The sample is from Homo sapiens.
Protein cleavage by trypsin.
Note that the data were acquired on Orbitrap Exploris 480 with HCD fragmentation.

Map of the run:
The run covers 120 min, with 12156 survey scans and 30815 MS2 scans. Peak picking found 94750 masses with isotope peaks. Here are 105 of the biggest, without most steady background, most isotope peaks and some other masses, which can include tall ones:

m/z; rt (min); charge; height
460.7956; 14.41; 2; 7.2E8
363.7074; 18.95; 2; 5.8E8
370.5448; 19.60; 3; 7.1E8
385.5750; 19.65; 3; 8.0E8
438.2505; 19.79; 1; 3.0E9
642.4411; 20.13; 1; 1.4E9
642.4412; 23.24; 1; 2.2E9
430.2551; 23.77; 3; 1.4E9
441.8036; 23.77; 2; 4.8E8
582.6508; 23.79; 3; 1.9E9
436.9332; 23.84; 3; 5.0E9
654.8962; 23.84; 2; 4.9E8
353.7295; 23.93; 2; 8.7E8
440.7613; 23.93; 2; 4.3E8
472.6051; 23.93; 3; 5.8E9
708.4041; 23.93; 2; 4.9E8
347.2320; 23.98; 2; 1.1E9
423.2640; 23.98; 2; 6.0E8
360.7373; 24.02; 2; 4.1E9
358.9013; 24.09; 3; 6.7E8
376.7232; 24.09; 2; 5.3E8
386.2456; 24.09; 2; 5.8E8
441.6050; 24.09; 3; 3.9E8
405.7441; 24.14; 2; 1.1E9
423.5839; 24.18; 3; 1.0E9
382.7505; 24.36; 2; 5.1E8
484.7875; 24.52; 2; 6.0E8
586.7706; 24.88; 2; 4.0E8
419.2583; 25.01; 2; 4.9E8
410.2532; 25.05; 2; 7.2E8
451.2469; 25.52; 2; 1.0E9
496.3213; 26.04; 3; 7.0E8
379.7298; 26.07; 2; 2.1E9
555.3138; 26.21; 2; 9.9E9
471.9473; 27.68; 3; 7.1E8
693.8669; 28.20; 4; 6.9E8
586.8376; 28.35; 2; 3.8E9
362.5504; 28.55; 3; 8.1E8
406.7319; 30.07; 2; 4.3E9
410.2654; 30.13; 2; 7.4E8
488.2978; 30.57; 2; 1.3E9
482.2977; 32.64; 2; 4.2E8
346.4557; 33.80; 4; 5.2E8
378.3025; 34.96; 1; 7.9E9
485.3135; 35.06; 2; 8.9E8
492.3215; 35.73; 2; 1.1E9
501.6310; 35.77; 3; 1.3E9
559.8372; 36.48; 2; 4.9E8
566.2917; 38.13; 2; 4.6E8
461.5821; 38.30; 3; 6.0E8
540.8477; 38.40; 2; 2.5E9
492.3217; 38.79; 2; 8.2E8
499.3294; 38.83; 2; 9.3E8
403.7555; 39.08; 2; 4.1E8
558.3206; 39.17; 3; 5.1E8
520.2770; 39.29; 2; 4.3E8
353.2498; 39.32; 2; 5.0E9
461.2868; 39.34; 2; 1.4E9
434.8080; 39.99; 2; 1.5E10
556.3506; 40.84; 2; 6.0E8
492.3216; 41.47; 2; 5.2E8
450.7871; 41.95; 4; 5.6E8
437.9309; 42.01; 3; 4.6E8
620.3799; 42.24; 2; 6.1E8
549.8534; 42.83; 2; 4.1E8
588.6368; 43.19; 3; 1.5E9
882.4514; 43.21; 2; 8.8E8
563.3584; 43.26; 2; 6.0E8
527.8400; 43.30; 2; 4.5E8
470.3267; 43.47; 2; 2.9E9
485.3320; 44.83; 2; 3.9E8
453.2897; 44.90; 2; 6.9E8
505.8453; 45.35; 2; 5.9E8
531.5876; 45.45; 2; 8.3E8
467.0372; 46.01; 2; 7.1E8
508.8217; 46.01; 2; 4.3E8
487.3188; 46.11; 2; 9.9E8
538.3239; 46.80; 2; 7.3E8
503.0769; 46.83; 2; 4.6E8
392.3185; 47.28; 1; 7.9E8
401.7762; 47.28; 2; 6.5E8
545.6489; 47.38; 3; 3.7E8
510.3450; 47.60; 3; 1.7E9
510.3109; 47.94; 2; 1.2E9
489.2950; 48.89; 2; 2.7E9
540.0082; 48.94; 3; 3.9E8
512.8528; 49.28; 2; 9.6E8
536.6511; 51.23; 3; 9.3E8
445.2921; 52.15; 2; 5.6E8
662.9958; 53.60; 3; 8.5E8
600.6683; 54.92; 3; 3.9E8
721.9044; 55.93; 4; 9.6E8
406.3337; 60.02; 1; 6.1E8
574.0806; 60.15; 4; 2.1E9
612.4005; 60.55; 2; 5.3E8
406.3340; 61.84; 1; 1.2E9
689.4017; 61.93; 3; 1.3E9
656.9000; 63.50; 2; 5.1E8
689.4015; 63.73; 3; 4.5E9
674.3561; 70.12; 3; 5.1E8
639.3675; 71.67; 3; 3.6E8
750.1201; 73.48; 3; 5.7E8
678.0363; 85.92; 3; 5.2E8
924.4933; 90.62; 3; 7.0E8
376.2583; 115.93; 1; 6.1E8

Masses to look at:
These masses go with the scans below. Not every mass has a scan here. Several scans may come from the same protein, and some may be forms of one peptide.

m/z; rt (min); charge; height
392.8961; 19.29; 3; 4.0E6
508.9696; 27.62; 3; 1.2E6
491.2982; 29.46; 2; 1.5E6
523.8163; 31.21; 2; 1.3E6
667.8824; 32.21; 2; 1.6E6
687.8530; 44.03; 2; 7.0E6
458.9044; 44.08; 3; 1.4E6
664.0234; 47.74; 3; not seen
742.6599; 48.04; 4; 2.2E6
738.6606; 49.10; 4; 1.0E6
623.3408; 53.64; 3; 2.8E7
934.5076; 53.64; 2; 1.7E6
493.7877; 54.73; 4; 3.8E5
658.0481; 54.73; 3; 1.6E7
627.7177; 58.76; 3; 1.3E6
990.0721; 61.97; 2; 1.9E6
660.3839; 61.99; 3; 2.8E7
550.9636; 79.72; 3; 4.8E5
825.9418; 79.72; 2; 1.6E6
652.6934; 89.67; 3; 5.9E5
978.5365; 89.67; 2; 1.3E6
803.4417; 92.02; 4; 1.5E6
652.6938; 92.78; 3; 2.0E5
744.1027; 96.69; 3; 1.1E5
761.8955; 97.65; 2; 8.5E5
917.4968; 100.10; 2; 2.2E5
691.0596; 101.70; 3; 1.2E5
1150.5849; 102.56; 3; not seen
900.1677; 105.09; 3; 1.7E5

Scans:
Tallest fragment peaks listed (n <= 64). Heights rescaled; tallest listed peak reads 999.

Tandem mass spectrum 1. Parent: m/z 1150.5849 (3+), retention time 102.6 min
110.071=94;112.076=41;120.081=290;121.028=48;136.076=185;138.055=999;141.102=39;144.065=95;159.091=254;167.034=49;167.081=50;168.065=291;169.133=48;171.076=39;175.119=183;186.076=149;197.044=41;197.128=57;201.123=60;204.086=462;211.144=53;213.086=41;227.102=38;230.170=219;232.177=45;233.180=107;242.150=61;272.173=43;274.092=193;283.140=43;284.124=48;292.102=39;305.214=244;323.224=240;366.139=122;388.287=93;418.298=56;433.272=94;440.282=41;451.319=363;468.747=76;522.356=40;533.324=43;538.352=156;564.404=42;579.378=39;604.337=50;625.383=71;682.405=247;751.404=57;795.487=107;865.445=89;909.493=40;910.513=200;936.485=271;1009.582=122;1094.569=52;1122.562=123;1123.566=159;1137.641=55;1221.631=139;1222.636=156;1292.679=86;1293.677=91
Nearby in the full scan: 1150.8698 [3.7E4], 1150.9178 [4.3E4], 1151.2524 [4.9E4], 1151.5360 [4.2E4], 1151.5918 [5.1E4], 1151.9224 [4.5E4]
Assignments: 451.319 y1; 120.081 imm(F); 936.485 b6; 159.091 imm(W); 682.405 y4; 305.214 tag ion; 910.513 y6; 136.076 imm(Y); 1123.566 b7+i; 1222.636 b8+i; 538.352 y2; 1221.631 b8; 1122.562 b7; 1009.582 y7; 795.487 y5; 433.272 b1; 1293.677 b9+i; 865.445 b5; 1292.679 b9; 625.383 y3; 751.404 b4; 1137.641 y8; 1094.569 a7; 604.337 b3
Leading candidate: (+304.21)-QGNFNAWVAGSYGNDQWLQVDLGSSK(+304.21)
Confidence: secure
Runners-up: none

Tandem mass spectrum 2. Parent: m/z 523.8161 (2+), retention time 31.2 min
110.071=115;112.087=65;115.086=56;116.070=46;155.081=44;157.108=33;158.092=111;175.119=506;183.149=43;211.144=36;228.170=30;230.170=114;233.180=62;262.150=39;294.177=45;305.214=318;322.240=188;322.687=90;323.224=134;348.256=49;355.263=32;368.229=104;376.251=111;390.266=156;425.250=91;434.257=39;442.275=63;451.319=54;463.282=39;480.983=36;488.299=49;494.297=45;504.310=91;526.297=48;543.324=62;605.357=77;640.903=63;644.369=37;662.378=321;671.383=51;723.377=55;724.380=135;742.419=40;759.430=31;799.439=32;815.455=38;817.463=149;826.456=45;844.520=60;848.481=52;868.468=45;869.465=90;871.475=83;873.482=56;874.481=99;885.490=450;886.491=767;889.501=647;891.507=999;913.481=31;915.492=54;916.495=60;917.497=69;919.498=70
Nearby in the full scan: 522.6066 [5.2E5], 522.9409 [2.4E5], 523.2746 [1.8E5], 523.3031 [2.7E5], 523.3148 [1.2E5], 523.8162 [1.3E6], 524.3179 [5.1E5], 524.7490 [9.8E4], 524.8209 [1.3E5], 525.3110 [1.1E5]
Assignments: 175.119 y1; 662.378 b4; 305.214 tag ion; 158.092 y1-NH3; 376.251 b1; 368.229 y3-NH3; 504.310 b2; 425.250 y4-NH3; 605.357 b3; 112.087 imm(R-NH3); 442.275 y4; 543.324 y5; 671.383 y6; 348.256 a1; 526.297 y5-NH3; 644.369 b4-H2O; 157.108 y1-H2O; 759.430 b5
Leading candidate: (+304.21)-AQTGPLR
Confidence: secure
Runners-up: none

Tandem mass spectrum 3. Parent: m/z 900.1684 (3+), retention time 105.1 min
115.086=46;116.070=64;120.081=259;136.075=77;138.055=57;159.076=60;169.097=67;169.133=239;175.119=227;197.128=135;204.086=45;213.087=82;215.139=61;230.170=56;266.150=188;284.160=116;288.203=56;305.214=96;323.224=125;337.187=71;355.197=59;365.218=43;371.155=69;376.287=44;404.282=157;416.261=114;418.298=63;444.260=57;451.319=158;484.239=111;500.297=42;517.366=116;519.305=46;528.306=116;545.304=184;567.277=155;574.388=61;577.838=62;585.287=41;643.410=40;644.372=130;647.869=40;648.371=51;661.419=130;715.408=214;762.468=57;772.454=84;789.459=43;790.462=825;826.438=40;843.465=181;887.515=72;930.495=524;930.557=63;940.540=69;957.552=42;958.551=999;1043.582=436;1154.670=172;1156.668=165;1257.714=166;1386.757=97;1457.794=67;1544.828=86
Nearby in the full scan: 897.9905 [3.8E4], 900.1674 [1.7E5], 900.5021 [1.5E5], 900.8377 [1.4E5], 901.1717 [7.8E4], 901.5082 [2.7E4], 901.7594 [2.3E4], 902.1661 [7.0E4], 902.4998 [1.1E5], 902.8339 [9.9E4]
Assignments: 958.551 b7; 790.462 b5; 930.495 y8; 1043.582 y9; 169.133 int(PV-CO); 175.119 y1; 715.408 y6; 266.150 int(PAP); 545.304 y4; 843.465 y7; 1154.670 b9; 1257.714 y11; 1156.668 y10; 404.282 b1; 197.128 int(PV); 644.372 y5; 661.419 b4; 517.366 b2; 284.160 int(PVS); 416.261 y3; 484.239 int(PVSAE); 1386.757 y12; 305.214 tag ion; 1544.828 y14; 772.454 b5-H2O; 887.515 b6; 371.155 int(GSEP); 940.540 b7-H2O; 1457.794 y13; 169.097 int(PA); 930.557 a7; 215.139 int(TL); 574.388 b3; 159.076 int(SA); 355.197 int(APVS); 762.468 a5; 288.203 y2; 376.287 a1; 365.218 int(PAPV); 585.287 int(PVSAET); 826.438 y7-NH3; 643.410 b4-H2O
Leading candidate: (+304.21)-VLGSEPAPVSAETLLSQAVEQLR
Confidence: secure
Runners-up: none

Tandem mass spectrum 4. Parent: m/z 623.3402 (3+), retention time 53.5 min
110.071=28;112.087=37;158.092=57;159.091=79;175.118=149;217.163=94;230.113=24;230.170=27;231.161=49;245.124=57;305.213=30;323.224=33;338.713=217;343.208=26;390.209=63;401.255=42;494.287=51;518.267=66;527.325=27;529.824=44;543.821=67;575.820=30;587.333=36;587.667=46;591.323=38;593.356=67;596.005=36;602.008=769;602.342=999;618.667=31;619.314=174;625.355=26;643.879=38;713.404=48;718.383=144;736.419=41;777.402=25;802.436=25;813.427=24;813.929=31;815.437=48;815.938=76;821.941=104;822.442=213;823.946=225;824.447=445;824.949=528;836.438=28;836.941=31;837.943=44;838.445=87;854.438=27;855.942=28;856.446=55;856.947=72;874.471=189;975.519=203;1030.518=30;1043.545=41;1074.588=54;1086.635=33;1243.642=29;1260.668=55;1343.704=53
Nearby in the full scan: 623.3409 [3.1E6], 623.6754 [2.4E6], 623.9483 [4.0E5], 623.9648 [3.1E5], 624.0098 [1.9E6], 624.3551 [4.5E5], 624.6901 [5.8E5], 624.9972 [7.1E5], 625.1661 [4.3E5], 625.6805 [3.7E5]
Assignments: 602.342 p-CH4SO(3+)+i; 602.008 p-CH4SO(3+); 975.519 y10; 874.471 y9; 619.314 y6; 175.118 y1; 718.383 y7; 838.445 b13-H2O(2+); 159.091 imm(W); 518.267 y5; 390.209 y4; 158.092 y1-NH3; 245.124 y2-NH3; 1260.668 y12; 1074.588 y11; 1343.704 y13-CH4SO; 231.161 b1(2+); 591.323 b2-NH3; 112.087 imm(R-NH3); 1086.635 b7-CH4SO; 305.213 tag ion; 575.820 b7(2+); 1243.642 y12-NH3; 625.355 b8(2+); 777.402 b3-NH3
Leading candidate: (+304.21)-RM(+15.99)WVTGVVTQGASR
Confidence: secure
Runners-up: none

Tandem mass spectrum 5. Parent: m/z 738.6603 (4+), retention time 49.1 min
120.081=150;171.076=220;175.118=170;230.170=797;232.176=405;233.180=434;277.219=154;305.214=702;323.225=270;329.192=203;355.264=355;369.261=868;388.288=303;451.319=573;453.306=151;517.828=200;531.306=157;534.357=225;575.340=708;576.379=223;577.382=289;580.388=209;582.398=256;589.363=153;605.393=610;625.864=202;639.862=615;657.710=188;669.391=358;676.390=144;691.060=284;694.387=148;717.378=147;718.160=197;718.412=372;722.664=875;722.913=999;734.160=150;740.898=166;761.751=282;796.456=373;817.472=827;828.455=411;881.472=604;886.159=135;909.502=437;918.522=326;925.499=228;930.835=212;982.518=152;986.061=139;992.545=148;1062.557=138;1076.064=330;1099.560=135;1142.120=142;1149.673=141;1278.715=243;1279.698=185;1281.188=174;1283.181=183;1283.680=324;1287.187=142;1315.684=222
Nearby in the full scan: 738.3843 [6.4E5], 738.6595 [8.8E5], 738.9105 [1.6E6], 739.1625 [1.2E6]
Assignments: 722.913 p-CH4SO(4+)+i; 722.664 p-CH4SO(4+); 369.261 b1(2+); 817.472 y5-CH4SO; 575.340 b5(2+); 305.214 tag ion; 639.862 b6(2+); 605.393 y3-CH4SO; 881.472 y5; 451.319 y1; 828.455 y9-H2O(2+); 669.391 y3; 918.522 y6-CH4SO; 691.060 b10(3+); 761.751 b12(3+); 1278.715 b6; 534.357 y2-CH4SO; 517.828 b4(2+); 740.898 b7(2+); 982.518 y6; 453.306 b3(2+); 734.160 p-H2O(4+); 1142.120 b12(2+); 1149.673 b5
Leading candidate: (+304.21)-K(+304.21)PAEDEW(+15.99)GK(+304.21)TPDAM(+15.99)K(+304.21)
Confidence: probable
Runners-up: none

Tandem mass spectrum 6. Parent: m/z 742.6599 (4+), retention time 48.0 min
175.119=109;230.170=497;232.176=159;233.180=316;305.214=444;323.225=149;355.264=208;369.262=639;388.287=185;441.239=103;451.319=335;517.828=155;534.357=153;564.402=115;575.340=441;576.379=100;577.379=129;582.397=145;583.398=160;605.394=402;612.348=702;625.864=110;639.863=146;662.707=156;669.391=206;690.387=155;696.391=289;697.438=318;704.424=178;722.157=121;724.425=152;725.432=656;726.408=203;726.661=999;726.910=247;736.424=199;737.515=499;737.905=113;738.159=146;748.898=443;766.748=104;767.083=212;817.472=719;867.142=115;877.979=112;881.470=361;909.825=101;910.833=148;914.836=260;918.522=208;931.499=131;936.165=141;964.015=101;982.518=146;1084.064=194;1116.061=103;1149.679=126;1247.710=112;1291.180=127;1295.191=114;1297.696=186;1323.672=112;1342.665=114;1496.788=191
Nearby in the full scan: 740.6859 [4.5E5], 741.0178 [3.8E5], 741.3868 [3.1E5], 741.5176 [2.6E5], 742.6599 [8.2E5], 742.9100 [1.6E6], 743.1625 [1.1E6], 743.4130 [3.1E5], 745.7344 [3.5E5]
Against scan 5, this peptide measures about 16.00 Da heavier. Shared peaks include scan 5's b4(2+), b5, b5(2+), b6(2+), y1, y3, y5 and y6. Moved by the same mass, divided by the ion's charge: scan 5's b7(2+) to 748.898, b10(3+) to 696.391, b12(3+) to 767.083.
Assignments: 726.661 p-CH4SO(4+); 817.472 y5-CH4SO; 369.262 b1(2+); 737.515 b1; 305.214 tag ion; 748.898 b7(2+); 575.340 b5(2+); 605.394 y3-CH4SO; 881.470 y5; 451.319 y1; 696.391 b10(3+); 726.910 p-CH4SO(4+)+i; 767.083 b12(3+); 918.522 y6-CH4SO; 669.391 y3; 736.424 y8(2+); 1084.064 y14-CH4SO(2+); 1496.788 b7; 704.424 y8-CH4SO(2+); 662.707 b9(3+); 517.828 b4(2+); 534.357 y2-CH4SO; 639.863 b6(2+); 982.518 y6; 738.159 p-H2O(4+); 1149.679 b5; 1116.061 y14(2+); 441.239 y5(2+)
Leading candidate: (+304.21)-K(+304.21)PAEDEW(+31.99)GK(+304.21)TPDAM(+15.99)K(+304.21)
Confidence: probable
Runners-up: none

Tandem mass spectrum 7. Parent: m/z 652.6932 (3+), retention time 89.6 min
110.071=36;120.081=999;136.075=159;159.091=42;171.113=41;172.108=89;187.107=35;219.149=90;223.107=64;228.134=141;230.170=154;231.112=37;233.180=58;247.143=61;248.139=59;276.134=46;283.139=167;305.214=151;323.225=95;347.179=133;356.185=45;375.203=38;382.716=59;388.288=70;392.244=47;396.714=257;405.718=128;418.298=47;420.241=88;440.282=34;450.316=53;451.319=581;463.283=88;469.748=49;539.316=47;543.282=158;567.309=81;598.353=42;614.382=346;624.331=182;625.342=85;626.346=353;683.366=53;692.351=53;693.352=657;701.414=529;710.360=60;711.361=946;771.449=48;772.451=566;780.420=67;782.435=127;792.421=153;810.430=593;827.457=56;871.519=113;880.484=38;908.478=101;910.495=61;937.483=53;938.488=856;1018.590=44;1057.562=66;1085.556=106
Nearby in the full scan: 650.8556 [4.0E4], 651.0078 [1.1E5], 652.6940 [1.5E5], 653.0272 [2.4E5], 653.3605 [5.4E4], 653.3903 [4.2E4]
Assignments: 120.081 imm(F); 711.361 b4; 938.488 b6; 693.352 b4-H2O; 810.430 b5; 451.319 y1; 772.451 y4; 701.414 y3; 614.382 y2; 624.331 b3; 136.075 imm(Y); 792.421 b5-H2O; 305.214 tag ion; 228.134 int(VQ); 782.435 a5; 871.519 y5; 1085.556 b7; 219.149 int(FV-CO); 420.241 b1; 567.309 b2; 1057.562 a7; 247.143 int(FV); 910.495 a6; 248.139 int(QF-CO); 683.366 a4; 392.244 a1; 539.316 a2; 276.134 int(QF); 1018.590 y6; 171.113 int(VA); 375.203 int(VQF); 187.107 int(SV)
Leading candidate: (+304.21)-N(+0.98)FGSVQFVASYK(+304.21)
Confidence: secure
Runners-up: none

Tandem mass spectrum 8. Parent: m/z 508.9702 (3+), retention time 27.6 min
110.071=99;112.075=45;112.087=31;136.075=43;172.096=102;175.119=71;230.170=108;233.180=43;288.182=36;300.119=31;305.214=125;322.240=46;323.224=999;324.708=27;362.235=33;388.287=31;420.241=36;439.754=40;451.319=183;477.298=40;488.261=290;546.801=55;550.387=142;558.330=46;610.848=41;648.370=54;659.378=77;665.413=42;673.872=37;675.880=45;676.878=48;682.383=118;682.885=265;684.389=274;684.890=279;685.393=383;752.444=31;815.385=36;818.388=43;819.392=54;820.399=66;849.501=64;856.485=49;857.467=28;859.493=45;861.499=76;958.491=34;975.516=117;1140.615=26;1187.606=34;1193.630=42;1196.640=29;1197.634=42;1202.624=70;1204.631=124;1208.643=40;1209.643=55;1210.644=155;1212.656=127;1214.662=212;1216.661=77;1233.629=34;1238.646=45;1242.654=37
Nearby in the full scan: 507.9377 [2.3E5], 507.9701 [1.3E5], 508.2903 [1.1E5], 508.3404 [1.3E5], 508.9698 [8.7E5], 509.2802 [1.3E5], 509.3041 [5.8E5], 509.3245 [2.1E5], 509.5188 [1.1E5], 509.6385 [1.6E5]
Assignments: 488.261 b6(2+); 451.319 y1; 550.387 y2; 305.214 tag ion; 975.516 b6; 659.378 b3-NH3; 849.501 y5; 558.330 b2-NH3; 665.413 y3; 288.182 b2(2+); 958.491 b6-NH3; 752.444 y4; 112.087 imm(R-NH3)
Leading candidate: (+304.21)-NRTPSDVK(+304.21)
Confidence: secure
Runners-up: none

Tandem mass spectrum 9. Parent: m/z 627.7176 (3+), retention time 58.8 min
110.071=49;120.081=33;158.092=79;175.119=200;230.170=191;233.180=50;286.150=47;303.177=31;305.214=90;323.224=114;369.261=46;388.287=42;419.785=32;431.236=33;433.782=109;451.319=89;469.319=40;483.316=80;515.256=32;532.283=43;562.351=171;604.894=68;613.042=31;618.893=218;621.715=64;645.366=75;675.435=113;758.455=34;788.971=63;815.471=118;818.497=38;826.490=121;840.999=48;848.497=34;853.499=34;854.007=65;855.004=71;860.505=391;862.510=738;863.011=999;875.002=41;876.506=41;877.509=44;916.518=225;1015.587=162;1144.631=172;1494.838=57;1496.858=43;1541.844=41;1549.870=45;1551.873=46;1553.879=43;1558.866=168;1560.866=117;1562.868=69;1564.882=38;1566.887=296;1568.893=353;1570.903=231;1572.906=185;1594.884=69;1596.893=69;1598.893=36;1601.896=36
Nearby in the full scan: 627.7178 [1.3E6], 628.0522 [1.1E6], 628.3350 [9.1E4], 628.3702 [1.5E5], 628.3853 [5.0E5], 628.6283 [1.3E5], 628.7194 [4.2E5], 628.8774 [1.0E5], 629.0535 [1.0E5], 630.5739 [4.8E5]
Assignments: 916.518 y9; 618.893 b6(2+); 175.119 y1; 1144.631 y11; 562.351 b5(2+); 1015.587 y10; 815.471 y8; 675.435 b7(2+); 433.782 b2(2+); 305.214 tag ion; 483.316 b3(2+); 158.092 y1-NH3; 645.366 y6; 621.715 p-H2O(3+); 286.150 y3-NH3; 369.261 b1(2+); 532.283 y5; 818.497 b10(2+); 758.455 y7; 431.236 y4; 515.256 y5-NH3; 303.177 y3
Leading candidate: (+304.21)-K(+304.21)EVTGIITQGAR
Confidence: secure
Runners-up: none

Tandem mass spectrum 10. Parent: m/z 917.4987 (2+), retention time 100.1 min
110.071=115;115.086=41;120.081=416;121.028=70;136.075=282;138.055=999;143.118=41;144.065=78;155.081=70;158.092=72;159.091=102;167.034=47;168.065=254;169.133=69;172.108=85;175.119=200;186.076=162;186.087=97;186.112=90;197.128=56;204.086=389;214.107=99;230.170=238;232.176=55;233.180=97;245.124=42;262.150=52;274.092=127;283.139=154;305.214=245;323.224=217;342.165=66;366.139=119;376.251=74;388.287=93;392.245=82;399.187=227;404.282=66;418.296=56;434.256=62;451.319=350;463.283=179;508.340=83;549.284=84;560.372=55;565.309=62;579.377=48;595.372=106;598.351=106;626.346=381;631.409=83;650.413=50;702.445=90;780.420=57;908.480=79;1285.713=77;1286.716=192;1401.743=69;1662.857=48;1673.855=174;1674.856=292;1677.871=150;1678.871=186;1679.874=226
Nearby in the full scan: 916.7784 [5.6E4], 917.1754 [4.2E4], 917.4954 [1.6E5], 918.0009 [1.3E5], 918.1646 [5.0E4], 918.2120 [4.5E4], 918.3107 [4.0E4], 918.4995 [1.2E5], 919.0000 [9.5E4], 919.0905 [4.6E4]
Assignments: 120.081 imm(F); 136.075 imm(Y); 305.214 tag ion; 175.119 y1; 549.284 b2; 1285.713 y11; 158.092 y1-NH3; 434.256 b1; 262.150 y2; 245.124 y2-NH3
Leading candidate: (+304.21)-EDFTSLSLVLYSR
Confidence: probable
Runners-up: none

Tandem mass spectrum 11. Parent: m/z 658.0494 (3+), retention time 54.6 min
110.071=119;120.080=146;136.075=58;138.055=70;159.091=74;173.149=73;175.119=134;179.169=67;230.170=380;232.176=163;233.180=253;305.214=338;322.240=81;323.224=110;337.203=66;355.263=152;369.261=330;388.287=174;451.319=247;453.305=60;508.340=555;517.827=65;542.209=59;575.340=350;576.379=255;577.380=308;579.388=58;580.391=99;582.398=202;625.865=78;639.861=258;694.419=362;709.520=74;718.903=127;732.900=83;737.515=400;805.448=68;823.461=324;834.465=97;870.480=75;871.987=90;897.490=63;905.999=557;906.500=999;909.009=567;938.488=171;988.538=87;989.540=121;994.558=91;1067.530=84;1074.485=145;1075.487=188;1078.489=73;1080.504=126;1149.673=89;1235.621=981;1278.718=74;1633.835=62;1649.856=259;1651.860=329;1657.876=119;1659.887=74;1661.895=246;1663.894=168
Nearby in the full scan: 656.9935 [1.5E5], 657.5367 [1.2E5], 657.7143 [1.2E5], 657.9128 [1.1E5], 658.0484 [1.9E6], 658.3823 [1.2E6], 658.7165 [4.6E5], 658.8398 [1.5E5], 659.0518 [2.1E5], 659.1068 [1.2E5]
Against scan 5, the neutral mass is about 979.49 Da lighter. The peaks in common include that scan's b1(2+), b3(2+), b4(2+), b5, b5(2+), b6, b6(2+) and y1.
Assignments: 1235.621 y8; 508.340 y2; 737.515 b1; 694.419 y3; 575.340 b5(2+); 305.214 tag ion; 369.261 b1(2+); 823.461 y4; 639.861 b6(2+); 451.319 y1; 938.488 y5; 1149.673 b5; 1067.530 y6; 732.900 b7(2+); 709.520 a1; 159.091 imm(W); 1278.718 b6; 805.448 y4-H2O; 517.827 b4(2+); 453.305 b3(2+); 542.209 int(PAEDE)
Leading candidate: (+304.21)-K(+304.21)PAEDEWGK(+304.21)
Confidence: secure
Runners-up: none

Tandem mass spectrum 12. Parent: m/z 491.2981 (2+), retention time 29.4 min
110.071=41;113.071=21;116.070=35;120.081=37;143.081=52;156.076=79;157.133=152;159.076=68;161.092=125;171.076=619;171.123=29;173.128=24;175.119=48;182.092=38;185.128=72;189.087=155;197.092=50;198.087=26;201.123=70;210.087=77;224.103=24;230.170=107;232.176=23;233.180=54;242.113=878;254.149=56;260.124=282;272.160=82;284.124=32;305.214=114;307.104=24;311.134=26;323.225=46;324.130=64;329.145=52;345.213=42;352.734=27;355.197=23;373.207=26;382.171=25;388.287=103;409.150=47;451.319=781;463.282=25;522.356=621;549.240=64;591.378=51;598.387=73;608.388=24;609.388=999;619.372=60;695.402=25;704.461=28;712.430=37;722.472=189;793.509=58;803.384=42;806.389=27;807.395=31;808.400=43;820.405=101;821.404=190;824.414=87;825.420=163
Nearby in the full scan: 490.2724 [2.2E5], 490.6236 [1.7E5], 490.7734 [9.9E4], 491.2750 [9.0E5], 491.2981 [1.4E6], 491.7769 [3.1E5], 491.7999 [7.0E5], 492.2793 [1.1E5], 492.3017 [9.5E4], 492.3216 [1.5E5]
Assignments: 609.388 y3; 242.113 b3-H2O; 451.319 y1; 522.356 y2; 171.076 b2-H2O; 260.124 b3; 722.472 y4; 189.087 b2; 157.133 int(AL-CO); 161.092 a2; 305.214 tag ion; 272.160 int(SAL); 185.128 int(AL); 201.123 int(LS); 159.076 int(SA); 793.509 y5; 254.149 int(SAL-H2O); 591.378 y3-H2O; 345.213 a4; 704.461 y4-H2O; 352.734 y4-H2O(2+); 373.207 b4; 173.128 int(LS-CO); 355.197 b4-H2O
Leading candidate: TSALSAK(+304.21)
Confidence: secure
Runners-up: none

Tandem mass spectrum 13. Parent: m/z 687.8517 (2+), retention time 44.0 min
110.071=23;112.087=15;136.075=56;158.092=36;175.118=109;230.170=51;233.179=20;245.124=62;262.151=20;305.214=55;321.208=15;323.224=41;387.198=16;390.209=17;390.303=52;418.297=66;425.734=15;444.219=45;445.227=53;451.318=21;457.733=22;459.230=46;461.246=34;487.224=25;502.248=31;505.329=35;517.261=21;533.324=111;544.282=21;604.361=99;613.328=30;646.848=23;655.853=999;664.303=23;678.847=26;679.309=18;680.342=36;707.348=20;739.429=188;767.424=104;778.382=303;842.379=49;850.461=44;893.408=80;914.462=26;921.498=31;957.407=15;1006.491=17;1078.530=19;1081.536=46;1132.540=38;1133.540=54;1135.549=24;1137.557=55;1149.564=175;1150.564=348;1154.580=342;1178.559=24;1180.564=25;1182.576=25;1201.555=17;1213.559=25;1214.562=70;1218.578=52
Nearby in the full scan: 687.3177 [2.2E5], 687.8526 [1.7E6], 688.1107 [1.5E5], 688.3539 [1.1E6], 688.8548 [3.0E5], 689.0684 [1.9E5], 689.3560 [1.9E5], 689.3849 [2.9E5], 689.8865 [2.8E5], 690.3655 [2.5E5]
Assignments: 655.853 p-CH4SO(2+); 778.382 y7-CH4SO; 739.429 a4; 533.324 b2; 175.118 y1; 767.424 b4; 604.361 b3; 893.408 y8-CH4SO; 418.297 b1; 245.124 y2-NH3; 136.075 imm(Y); 305.214 tag ion; 390.303 a1; 842.379 y7; 444.219 y4-NH3; 850.461 b5-CH4SO; 158.092 y1-NH3; 505.329 a2; 461.246 y4; 921.498 b6-CH4SO; 914.462 b5; 678.847 p-H2O(2+); 1182.576 b8-H2O; 544.282 y5-CH4SO; 707.348 y6-CH4SO; 262.151 y2; 390.209 y3; 112.087 imm(R-NH3); 957.407 y8
Leading candidate: (+304.21)-IDAYM(+15.99)AQSR
Confidence: secure
Runners-up: none

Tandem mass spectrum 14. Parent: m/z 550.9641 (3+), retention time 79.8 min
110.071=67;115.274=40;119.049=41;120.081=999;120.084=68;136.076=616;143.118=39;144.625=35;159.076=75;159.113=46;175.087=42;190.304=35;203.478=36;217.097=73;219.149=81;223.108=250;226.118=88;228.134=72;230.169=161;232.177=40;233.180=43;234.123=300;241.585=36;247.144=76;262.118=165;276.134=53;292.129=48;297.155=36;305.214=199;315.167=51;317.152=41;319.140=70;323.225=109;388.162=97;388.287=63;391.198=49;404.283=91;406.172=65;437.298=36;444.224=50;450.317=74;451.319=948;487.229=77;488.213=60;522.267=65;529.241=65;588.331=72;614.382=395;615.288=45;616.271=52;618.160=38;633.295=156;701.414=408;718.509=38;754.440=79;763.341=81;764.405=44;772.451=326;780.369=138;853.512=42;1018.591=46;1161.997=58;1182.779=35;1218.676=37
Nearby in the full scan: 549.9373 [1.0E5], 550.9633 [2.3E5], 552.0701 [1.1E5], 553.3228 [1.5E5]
Compared with scan 7, this peptide measures about 305.19 Da lighter. Recurring here: scan 7's y1, y2, y3, y4 and y6. Moved by the same mass: that scan's b2 to 262.118, b3 to 319.140, b4 to 406.172, b6 to 633.295, b7 to 780.369.
Assignments: 120.081 imm(F); 451.319 y1; 136.076 imm(Y); 701.414 y3; 614.382 y2; 772.451 y4; 234.123 a2; 305.214 tag ion; 262.118 b2; 633.295 b6; 780.369 b7; 388.162 b4-H2O; 763.341 b7-NH3; 219.149 int(FV-CO); 754.440 y4-H2O; 487.229 b5-H2O; 247.144 int(FV); 159.076 int(AS); 228.134 int(VQ); 319.140 b3; 406.172 b4; 488.213 b5-NH3; 276.134 int(QF); 616.271 b6-NH3; 315.167 int(SVQ); 391.198 int(FGSV); 292.129 int(FGS); 1018.591 y6; 615.288 b6-H2O; 853.512 y5-H2O; 297.155 int(SVQ-H2O)
Leading candidate: NFGSVQFVASYK(+304.21)
Confidence: secure
Runners-up: none

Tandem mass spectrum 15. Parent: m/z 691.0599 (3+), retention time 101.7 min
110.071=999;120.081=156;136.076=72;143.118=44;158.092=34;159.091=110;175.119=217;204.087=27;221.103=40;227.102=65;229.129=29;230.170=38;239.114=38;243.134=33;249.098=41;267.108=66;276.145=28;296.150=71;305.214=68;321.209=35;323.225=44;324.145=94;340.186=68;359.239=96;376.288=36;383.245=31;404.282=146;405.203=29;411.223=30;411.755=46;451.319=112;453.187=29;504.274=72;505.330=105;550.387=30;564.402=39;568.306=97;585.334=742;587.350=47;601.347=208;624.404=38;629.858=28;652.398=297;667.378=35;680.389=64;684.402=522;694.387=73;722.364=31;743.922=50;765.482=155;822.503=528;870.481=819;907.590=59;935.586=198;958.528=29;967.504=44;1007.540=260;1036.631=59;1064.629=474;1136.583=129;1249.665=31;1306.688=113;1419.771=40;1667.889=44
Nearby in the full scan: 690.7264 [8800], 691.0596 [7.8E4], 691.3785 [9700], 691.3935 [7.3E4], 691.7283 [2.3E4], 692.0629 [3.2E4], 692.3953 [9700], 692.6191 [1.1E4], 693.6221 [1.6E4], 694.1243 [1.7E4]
Assignments: 110.071 imm(H); 870.481 y7; 585.334 y5; 822.503 b5; 684.402 y6; 1064.629 b7; 652.398 b3; 1007.540 y8; 175.119 y1; 601.347 b8(2+); 935.586 b6; 120.081 imm(F); 765.482 b4; 404.282 b1; 1136.583 y9; 1306.688 y11; 159.091 imm(W); 505.330 b2; 568.306 y5-NH3; 359.239 y3; 324.145 int(HW); 694.387 b9(2+); 504.274 y8(2+); 296.150 int(HW-CO); 305.214 tag ion; 340.186 int(PEL); 267.108 int(Q(+0.98)H); 227.102 int(PE); 907.590 a6; 1036.631 a7; 743.922 b10(2+); 1667.889 y14; 1419.771 y12; 239.114 int(Q(+0.98)H-CO); 624.404 a3; 376.288 a1; 667.378 y6-NH3; 158.092 y1-NH3; 243.134 int(LQ(+0.98)); 1249.665 y10; 411.223 int(PELA); 453.187 int(Q(+0.98)HW); 229.129 y2-NH3
Leading candidate: (+304.21)-VTFLGLQ(+0.98)HWVPELAR
Confidence: secure
Runners-up: none

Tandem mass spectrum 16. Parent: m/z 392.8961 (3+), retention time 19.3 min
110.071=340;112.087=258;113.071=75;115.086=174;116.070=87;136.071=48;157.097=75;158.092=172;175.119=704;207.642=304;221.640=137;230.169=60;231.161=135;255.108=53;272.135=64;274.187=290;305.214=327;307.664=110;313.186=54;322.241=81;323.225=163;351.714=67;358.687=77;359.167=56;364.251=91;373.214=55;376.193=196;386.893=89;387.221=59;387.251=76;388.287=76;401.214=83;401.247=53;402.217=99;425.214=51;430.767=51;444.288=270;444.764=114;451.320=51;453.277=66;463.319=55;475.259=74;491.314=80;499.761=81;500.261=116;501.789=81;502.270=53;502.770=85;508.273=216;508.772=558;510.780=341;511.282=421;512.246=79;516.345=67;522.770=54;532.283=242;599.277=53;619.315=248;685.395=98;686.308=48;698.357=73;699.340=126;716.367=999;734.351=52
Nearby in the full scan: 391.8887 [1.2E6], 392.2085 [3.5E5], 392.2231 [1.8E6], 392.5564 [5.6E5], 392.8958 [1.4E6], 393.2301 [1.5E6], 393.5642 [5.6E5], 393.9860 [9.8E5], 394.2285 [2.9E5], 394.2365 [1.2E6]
Assignments: 716.367 y7; 175.119 y1; 305.214 tag ion; 112.087 imm(R-NH3); 619.315 y6; 532.283 y5; 376.193 y3; 158.092 y1-NH3; 231.161 b1(2+); 699.340 y7-NH3; 444.764 b6(2+); 685.395 b4-NH3; 386.893 p-H2O(3+); 501.789 b7(2+); 358.687 y7(2+); 475.259 y4; 698.357 y7-H2O; 351.714 b4(2+); 272.135 y2-NH3; 387.221 p-NH3(3+); 359.167 y3-NH3; 401.247 b5(2+)
Leading candidate: (+304.21)-RPSGVSNR
Confidence: secure
Runners-up: none

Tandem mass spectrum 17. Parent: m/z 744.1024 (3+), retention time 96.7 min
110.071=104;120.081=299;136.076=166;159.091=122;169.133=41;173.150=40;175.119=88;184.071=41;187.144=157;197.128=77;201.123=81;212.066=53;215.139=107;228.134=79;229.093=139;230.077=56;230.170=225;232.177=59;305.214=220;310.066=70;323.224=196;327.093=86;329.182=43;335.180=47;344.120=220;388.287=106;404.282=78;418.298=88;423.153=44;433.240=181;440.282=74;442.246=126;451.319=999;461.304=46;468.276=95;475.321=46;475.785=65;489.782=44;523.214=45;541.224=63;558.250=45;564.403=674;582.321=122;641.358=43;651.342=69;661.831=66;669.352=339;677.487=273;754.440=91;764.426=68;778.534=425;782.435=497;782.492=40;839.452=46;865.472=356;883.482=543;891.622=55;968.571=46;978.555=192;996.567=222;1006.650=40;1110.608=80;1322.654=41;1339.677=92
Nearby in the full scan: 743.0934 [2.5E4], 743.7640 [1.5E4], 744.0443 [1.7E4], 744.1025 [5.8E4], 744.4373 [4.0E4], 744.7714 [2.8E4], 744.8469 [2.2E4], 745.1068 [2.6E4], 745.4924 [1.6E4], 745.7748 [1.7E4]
Assignments: 451.319 y1; 564.403 y2; 883.482 b5; 782.435 b4; 778.534 y4; 865.472 b5-H2O; 669.352 b3; 677.487 y3; 996.567 b6; 305.214 tag ion; 344.120 int(NND); 978.555 b6-H2O; 136.076 imm(Y); 187.144 int(LT-CO); 229.093 int(NN); 582.321 b2; 215.139 int(LT); 468.276 b1; 1339.677 b9; 754.440 a4; 201.123 int(SL); 1110.608 b7; 228.134 int(IN); 197.128 int(LT-H2O); 440.282 a1; 651.342 b3-H2O; 764.426 b4-H2O; 230.077 int(ND); 891.622 y5; 968.571 a6; 329.182 int(TIN); 641.358 a3; 1322.654 b9-NH3; 1006.650 y6
Leading candidate: (+304.21)-YNSLTINNDITLLK(+304.21)
Confidence: secure
Runners-up: none

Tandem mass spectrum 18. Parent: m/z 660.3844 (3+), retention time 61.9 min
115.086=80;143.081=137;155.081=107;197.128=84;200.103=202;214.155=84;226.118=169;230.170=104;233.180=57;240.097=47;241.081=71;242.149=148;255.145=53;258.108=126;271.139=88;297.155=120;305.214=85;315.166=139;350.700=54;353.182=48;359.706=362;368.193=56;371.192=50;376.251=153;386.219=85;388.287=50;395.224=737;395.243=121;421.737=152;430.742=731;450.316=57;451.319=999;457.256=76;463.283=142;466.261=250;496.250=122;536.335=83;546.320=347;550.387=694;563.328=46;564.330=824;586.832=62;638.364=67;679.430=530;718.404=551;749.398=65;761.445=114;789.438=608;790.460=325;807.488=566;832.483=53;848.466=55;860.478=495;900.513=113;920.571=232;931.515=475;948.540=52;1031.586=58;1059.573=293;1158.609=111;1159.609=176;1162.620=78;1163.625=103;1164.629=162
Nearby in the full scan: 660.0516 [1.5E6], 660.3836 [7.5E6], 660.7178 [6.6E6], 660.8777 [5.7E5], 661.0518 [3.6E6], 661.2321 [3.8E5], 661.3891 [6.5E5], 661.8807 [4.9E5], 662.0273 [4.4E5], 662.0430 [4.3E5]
Assignments: 451.319 y1; 564.330 b3; 550.387 y2; 789.438 b6; 807.488 y4; 718.404 b5; 679.430 y3; 860.478 b7; 931.515 b8; 546.320 b3-H2O; 790.460 y4-NH3; 1059.573 b9; 920.571 y5; 200.103 int(AQ); 226.118 int(PGA); 376.251 b1; 242.149 int(QI); 463.283 b2; 143.081 int(AA); 258.108 int(QE); 496.250 int(PGAAAQ); 395.243 y4-H2O(2+); 297.155 int(PGAA); 761.445 a6; 155.081 int(PG); 271.139 int(AAQ); 305.214 tag ion; 214.155 int(QI-CO); 536.335 a3; 115.086 int(AA-CO); 368.193 int(PGAAA); 832.483 a7; 371.192 int(IQE); 353.182 int(IQE-H2O); 240.097 int(QE-H2O)
Leading candidate: (+304.21)-ASTPGAAAQIQEVK(+304.21)
Confidence: secure
Runners-up: none

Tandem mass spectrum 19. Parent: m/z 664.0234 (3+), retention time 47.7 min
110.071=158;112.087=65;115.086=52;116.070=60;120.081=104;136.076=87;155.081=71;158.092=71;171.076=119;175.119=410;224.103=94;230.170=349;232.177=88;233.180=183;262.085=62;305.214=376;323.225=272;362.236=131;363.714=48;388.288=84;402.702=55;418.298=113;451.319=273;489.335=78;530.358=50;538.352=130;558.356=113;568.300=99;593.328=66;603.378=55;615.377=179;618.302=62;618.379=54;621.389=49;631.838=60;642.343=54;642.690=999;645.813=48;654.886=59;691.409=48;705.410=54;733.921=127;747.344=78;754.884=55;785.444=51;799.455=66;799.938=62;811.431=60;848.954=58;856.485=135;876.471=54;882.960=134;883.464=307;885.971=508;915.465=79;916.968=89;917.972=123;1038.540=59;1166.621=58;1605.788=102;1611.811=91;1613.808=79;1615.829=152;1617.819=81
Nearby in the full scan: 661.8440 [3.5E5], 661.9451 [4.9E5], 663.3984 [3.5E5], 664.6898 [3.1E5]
Assignments: 642.690 p-CH4SO(3+); 175.119 y1; 305.214 tag ion; 733.921 b8(2+); 418.298 b1; 489.335 b2; 747.344 y7-CH4SO; 158.092 y1-NH3; 112.087 imm(R-NH3); 618.302 y6-CH4SO; 654.886 b6(2+); 705.410 b7(2+); 618.379 b3
Leading candidate: (+304.21)-LAEK(+304.21)EETGM(+15.99)AMR
Confidence: uncertain
Runners-up: (+304.21)-LAEK(+304.21)EETGMAM(+15.99)R, outside chance

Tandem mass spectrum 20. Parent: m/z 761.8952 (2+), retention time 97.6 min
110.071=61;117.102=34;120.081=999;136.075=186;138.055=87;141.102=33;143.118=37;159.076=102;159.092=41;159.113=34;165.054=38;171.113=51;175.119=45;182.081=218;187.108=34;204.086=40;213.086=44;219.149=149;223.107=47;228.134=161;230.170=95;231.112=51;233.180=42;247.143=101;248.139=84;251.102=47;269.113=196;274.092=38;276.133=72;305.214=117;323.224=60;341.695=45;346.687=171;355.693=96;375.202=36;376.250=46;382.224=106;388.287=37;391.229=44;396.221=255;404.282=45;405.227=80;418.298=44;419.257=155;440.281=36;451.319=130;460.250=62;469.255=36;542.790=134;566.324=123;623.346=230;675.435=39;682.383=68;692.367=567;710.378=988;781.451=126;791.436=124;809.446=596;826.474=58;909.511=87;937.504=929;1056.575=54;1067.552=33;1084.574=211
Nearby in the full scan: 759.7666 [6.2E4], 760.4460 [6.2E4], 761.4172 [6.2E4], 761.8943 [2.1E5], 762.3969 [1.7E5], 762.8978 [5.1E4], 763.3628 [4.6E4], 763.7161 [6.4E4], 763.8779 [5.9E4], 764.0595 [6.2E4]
Assignments: 120.081 imm(F); 710.378 b4; 937.504 b6; 809.446 b5; 692.367 b4-H2O; 623.346 b3; 182.081 y1; 1084.574 b7; 269.113 y2; 136.075 imm(Y); 228.134 int(VQ); 419.257 b1; 219.149 int(FV-CO); 781.451 a5; 791.436 b5-H2O; 566.324 b2; 305.214 tag ion; 159.076 int(AS); 247.143 int(FV); 909.511 a6; 248.139 int(QF-CO); 276.133 int(QF); 682.383 a4; 1056.575 a7; 171.113 int(VA); 251.102 y2-H2O; 143.118 int(VA-CO); 375.202 int(VQF); 159.113 int(SV-CO); 187.108 int(SV); 1067.552 b7-NH3
Leading candidate: (+304.21)-NFGSVQFVASY
Confidence: secure
Runners-up: none

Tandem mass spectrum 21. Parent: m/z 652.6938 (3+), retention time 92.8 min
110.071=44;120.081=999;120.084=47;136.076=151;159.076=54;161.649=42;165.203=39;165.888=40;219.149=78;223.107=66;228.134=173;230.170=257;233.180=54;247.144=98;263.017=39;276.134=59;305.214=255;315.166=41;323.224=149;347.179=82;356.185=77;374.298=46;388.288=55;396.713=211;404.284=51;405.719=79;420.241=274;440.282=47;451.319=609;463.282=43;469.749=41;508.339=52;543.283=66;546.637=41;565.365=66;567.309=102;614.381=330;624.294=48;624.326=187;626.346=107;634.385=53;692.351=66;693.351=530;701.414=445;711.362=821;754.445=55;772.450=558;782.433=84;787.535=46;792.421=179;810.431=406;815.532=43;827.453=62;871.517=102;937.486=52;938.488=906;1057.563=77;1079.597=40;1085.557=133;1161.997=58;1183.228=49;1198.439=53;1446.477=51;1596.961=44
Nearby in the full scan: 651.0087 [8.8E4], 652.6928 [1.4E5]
The same precursor as scan 7, but 3 min later. Shared peaks include scan 7's b5, b6, b7, y1, y2, y3, y4 and y5.
Assignments: 120.081 imm(F); 938.488 b6; 711.362 b4; 451.319 y1; 772.450 y4; 693.351 b4-H2O; 701.414 y3; 810.431 b5; 614.381 y2; 420.241 b1; 305.214 tag ion; 624.326 b3; 792.421 b5-H2O; 228.134 int(VQ); 136.076 imm(Y); 1085.557 b7; 871.517 y5; 567.309 b2; 247.144 int(FV); 782.433 a5; 219.149 int(FV-CO); 1057.563 a7; 276.134 int(QF); 754.445 y4-H2O; 159.076 int(AS); 315.166 int(SVQ)
Leading candidate: (+304.21)-N(+0.98)FGSVQFVASYK(+304.21)
Confidence: secure
Runners-up: none

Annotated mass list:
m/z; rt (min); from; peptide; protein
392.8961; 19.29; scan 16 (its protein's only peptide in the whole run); (+304.21)-RPSGVSNR; IGLV2-23 (or a close relative) (rests on one peptide)
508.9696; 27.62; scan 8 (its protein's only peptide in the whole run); (+304.21)-NRTPSDVK(+304.21); ANP32A (or a close relative) (rests on one peptide)
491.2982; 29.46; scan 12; TSALSAK(+304.21); GC (or a close relative)
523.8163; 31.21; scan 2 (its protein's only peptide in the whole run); (+304.21)-AQTGPLR; MDP1 (rests on one peptide)
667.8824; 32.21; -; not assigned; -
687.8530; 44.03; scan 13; (+304.21)-IDAYM(+15.99)AQSR; SLC4A1
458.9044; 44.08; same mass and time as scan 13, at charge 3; (+304.21)-IDAYM(+15.99)AQSR; SLC4A1
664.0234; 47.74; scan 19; (+304.21)-LAEK(+304.21)EETGM(+15.99)AMR (site uncertain); TGM2
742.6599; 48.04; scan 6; (+304.21)-K(+304.21)PAEDEW(+31.99)GK(+304.21)TPDAM(+15.99)K(+304.21); FTL
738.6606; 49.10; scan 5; (+304.21)-K(+304.21)PAEDEW(+15.99)GK(+304.21)TPDAM(+15.99)K(+304.21); FTL
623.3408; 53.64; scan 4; (+304.21)-RM(+15.99)WVTGVVTQGASR; MFGE8
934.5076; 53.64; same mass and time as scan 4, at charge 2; (+304.21)-RM(+15.99)WVTGVVTQGASR; MFGE8
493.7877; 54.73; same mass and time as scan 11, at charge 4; (+304.21)-K(+304.21)PAEDEWGK(+304.21); FTL
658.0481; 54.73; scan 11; (+304.21)-K(+304.21)PAEDEWGK(+304.21); FTL
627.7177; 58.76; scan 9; (+304.21)-K(+304.21)EVTGIITQGAR; MFGE8
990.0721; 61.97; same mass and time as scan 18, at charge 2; (+304.21)-ASTPGAAAQIQEVK(+304.21); SLC4A1
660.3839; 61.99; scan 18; (+304.21)-ASTPGAAAQIQEVK(+304.21); SLC4A1
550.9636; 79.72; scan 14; NFGSVQFVASYK(+304.21); MFGE8
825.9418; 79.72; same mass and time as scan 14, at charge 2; NFGSVQFVASYK(+304.21); MFGE8
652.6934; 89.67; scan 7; (+304.21)-N(+0.98)FGSVQFVASYK(+304.21); MFGE8
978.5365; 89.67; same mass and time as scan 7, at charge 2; (+304.21)-N(+0.98)FGSVQFVASYK(+304.21); MFGE8
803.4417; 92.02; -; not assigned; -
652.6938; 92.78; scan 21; (+304.21)-N(+0.98)FGSVQFVASYK(+304.21); MFGE8
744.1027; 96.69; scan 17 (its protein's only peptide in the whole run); (+304.21)-YNSLTINNDITLLK(+304.21); Chymotrypsinogen A (P00766) of Bos taurus, a contaminant (rests on one peptide)
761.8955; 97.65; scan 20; (+304.21)-NFGSVQFVASY; MFGE8
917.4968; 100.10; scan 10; (+304.21)-EDFTSLSLVLYSR; GC
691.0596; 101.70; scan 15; (+304.21)-VTFLGLQ(+0.98)HWVPELAR; MFGE8
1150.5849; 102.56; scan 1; (+304.21)-QGNFNAWVAGSYGNDQWLQVDLGSSK(+304.21); MFGE8
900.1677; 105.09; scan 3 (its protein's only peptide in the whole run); (+304.21)-VLGSEPAPVSAETLLSQAVEQLR; PLEKHO2 (rests on one peptide)

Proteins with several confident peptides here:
- Scans 1, 4, 7, 9, 14, 15, 20 and 21: 6 peptides of Lactadherin (MFGE8, Q08431). These scans cover residues 93-107, 135-148 and 272-320 of its 387 residues.
- Scans 5, 6 and 11: 2 peptides of Ferritin light chain (FTL, P02792). These scans cover residues 84-98 of its 175 residues.
- Scans 10 and 12: 2 peptides of Vitamin D-binding protein (GC, P02774). These scans cover residues 38-50 and 88-94 of its 474 residues. 1 of the peptides could also come from a close relative.
- Scans 13 and 18: 2 peptides of Band 3 anion transport protein (SLC4A1, P02730). These scans cover residues 296-304 and 744-757 of its 911 residues.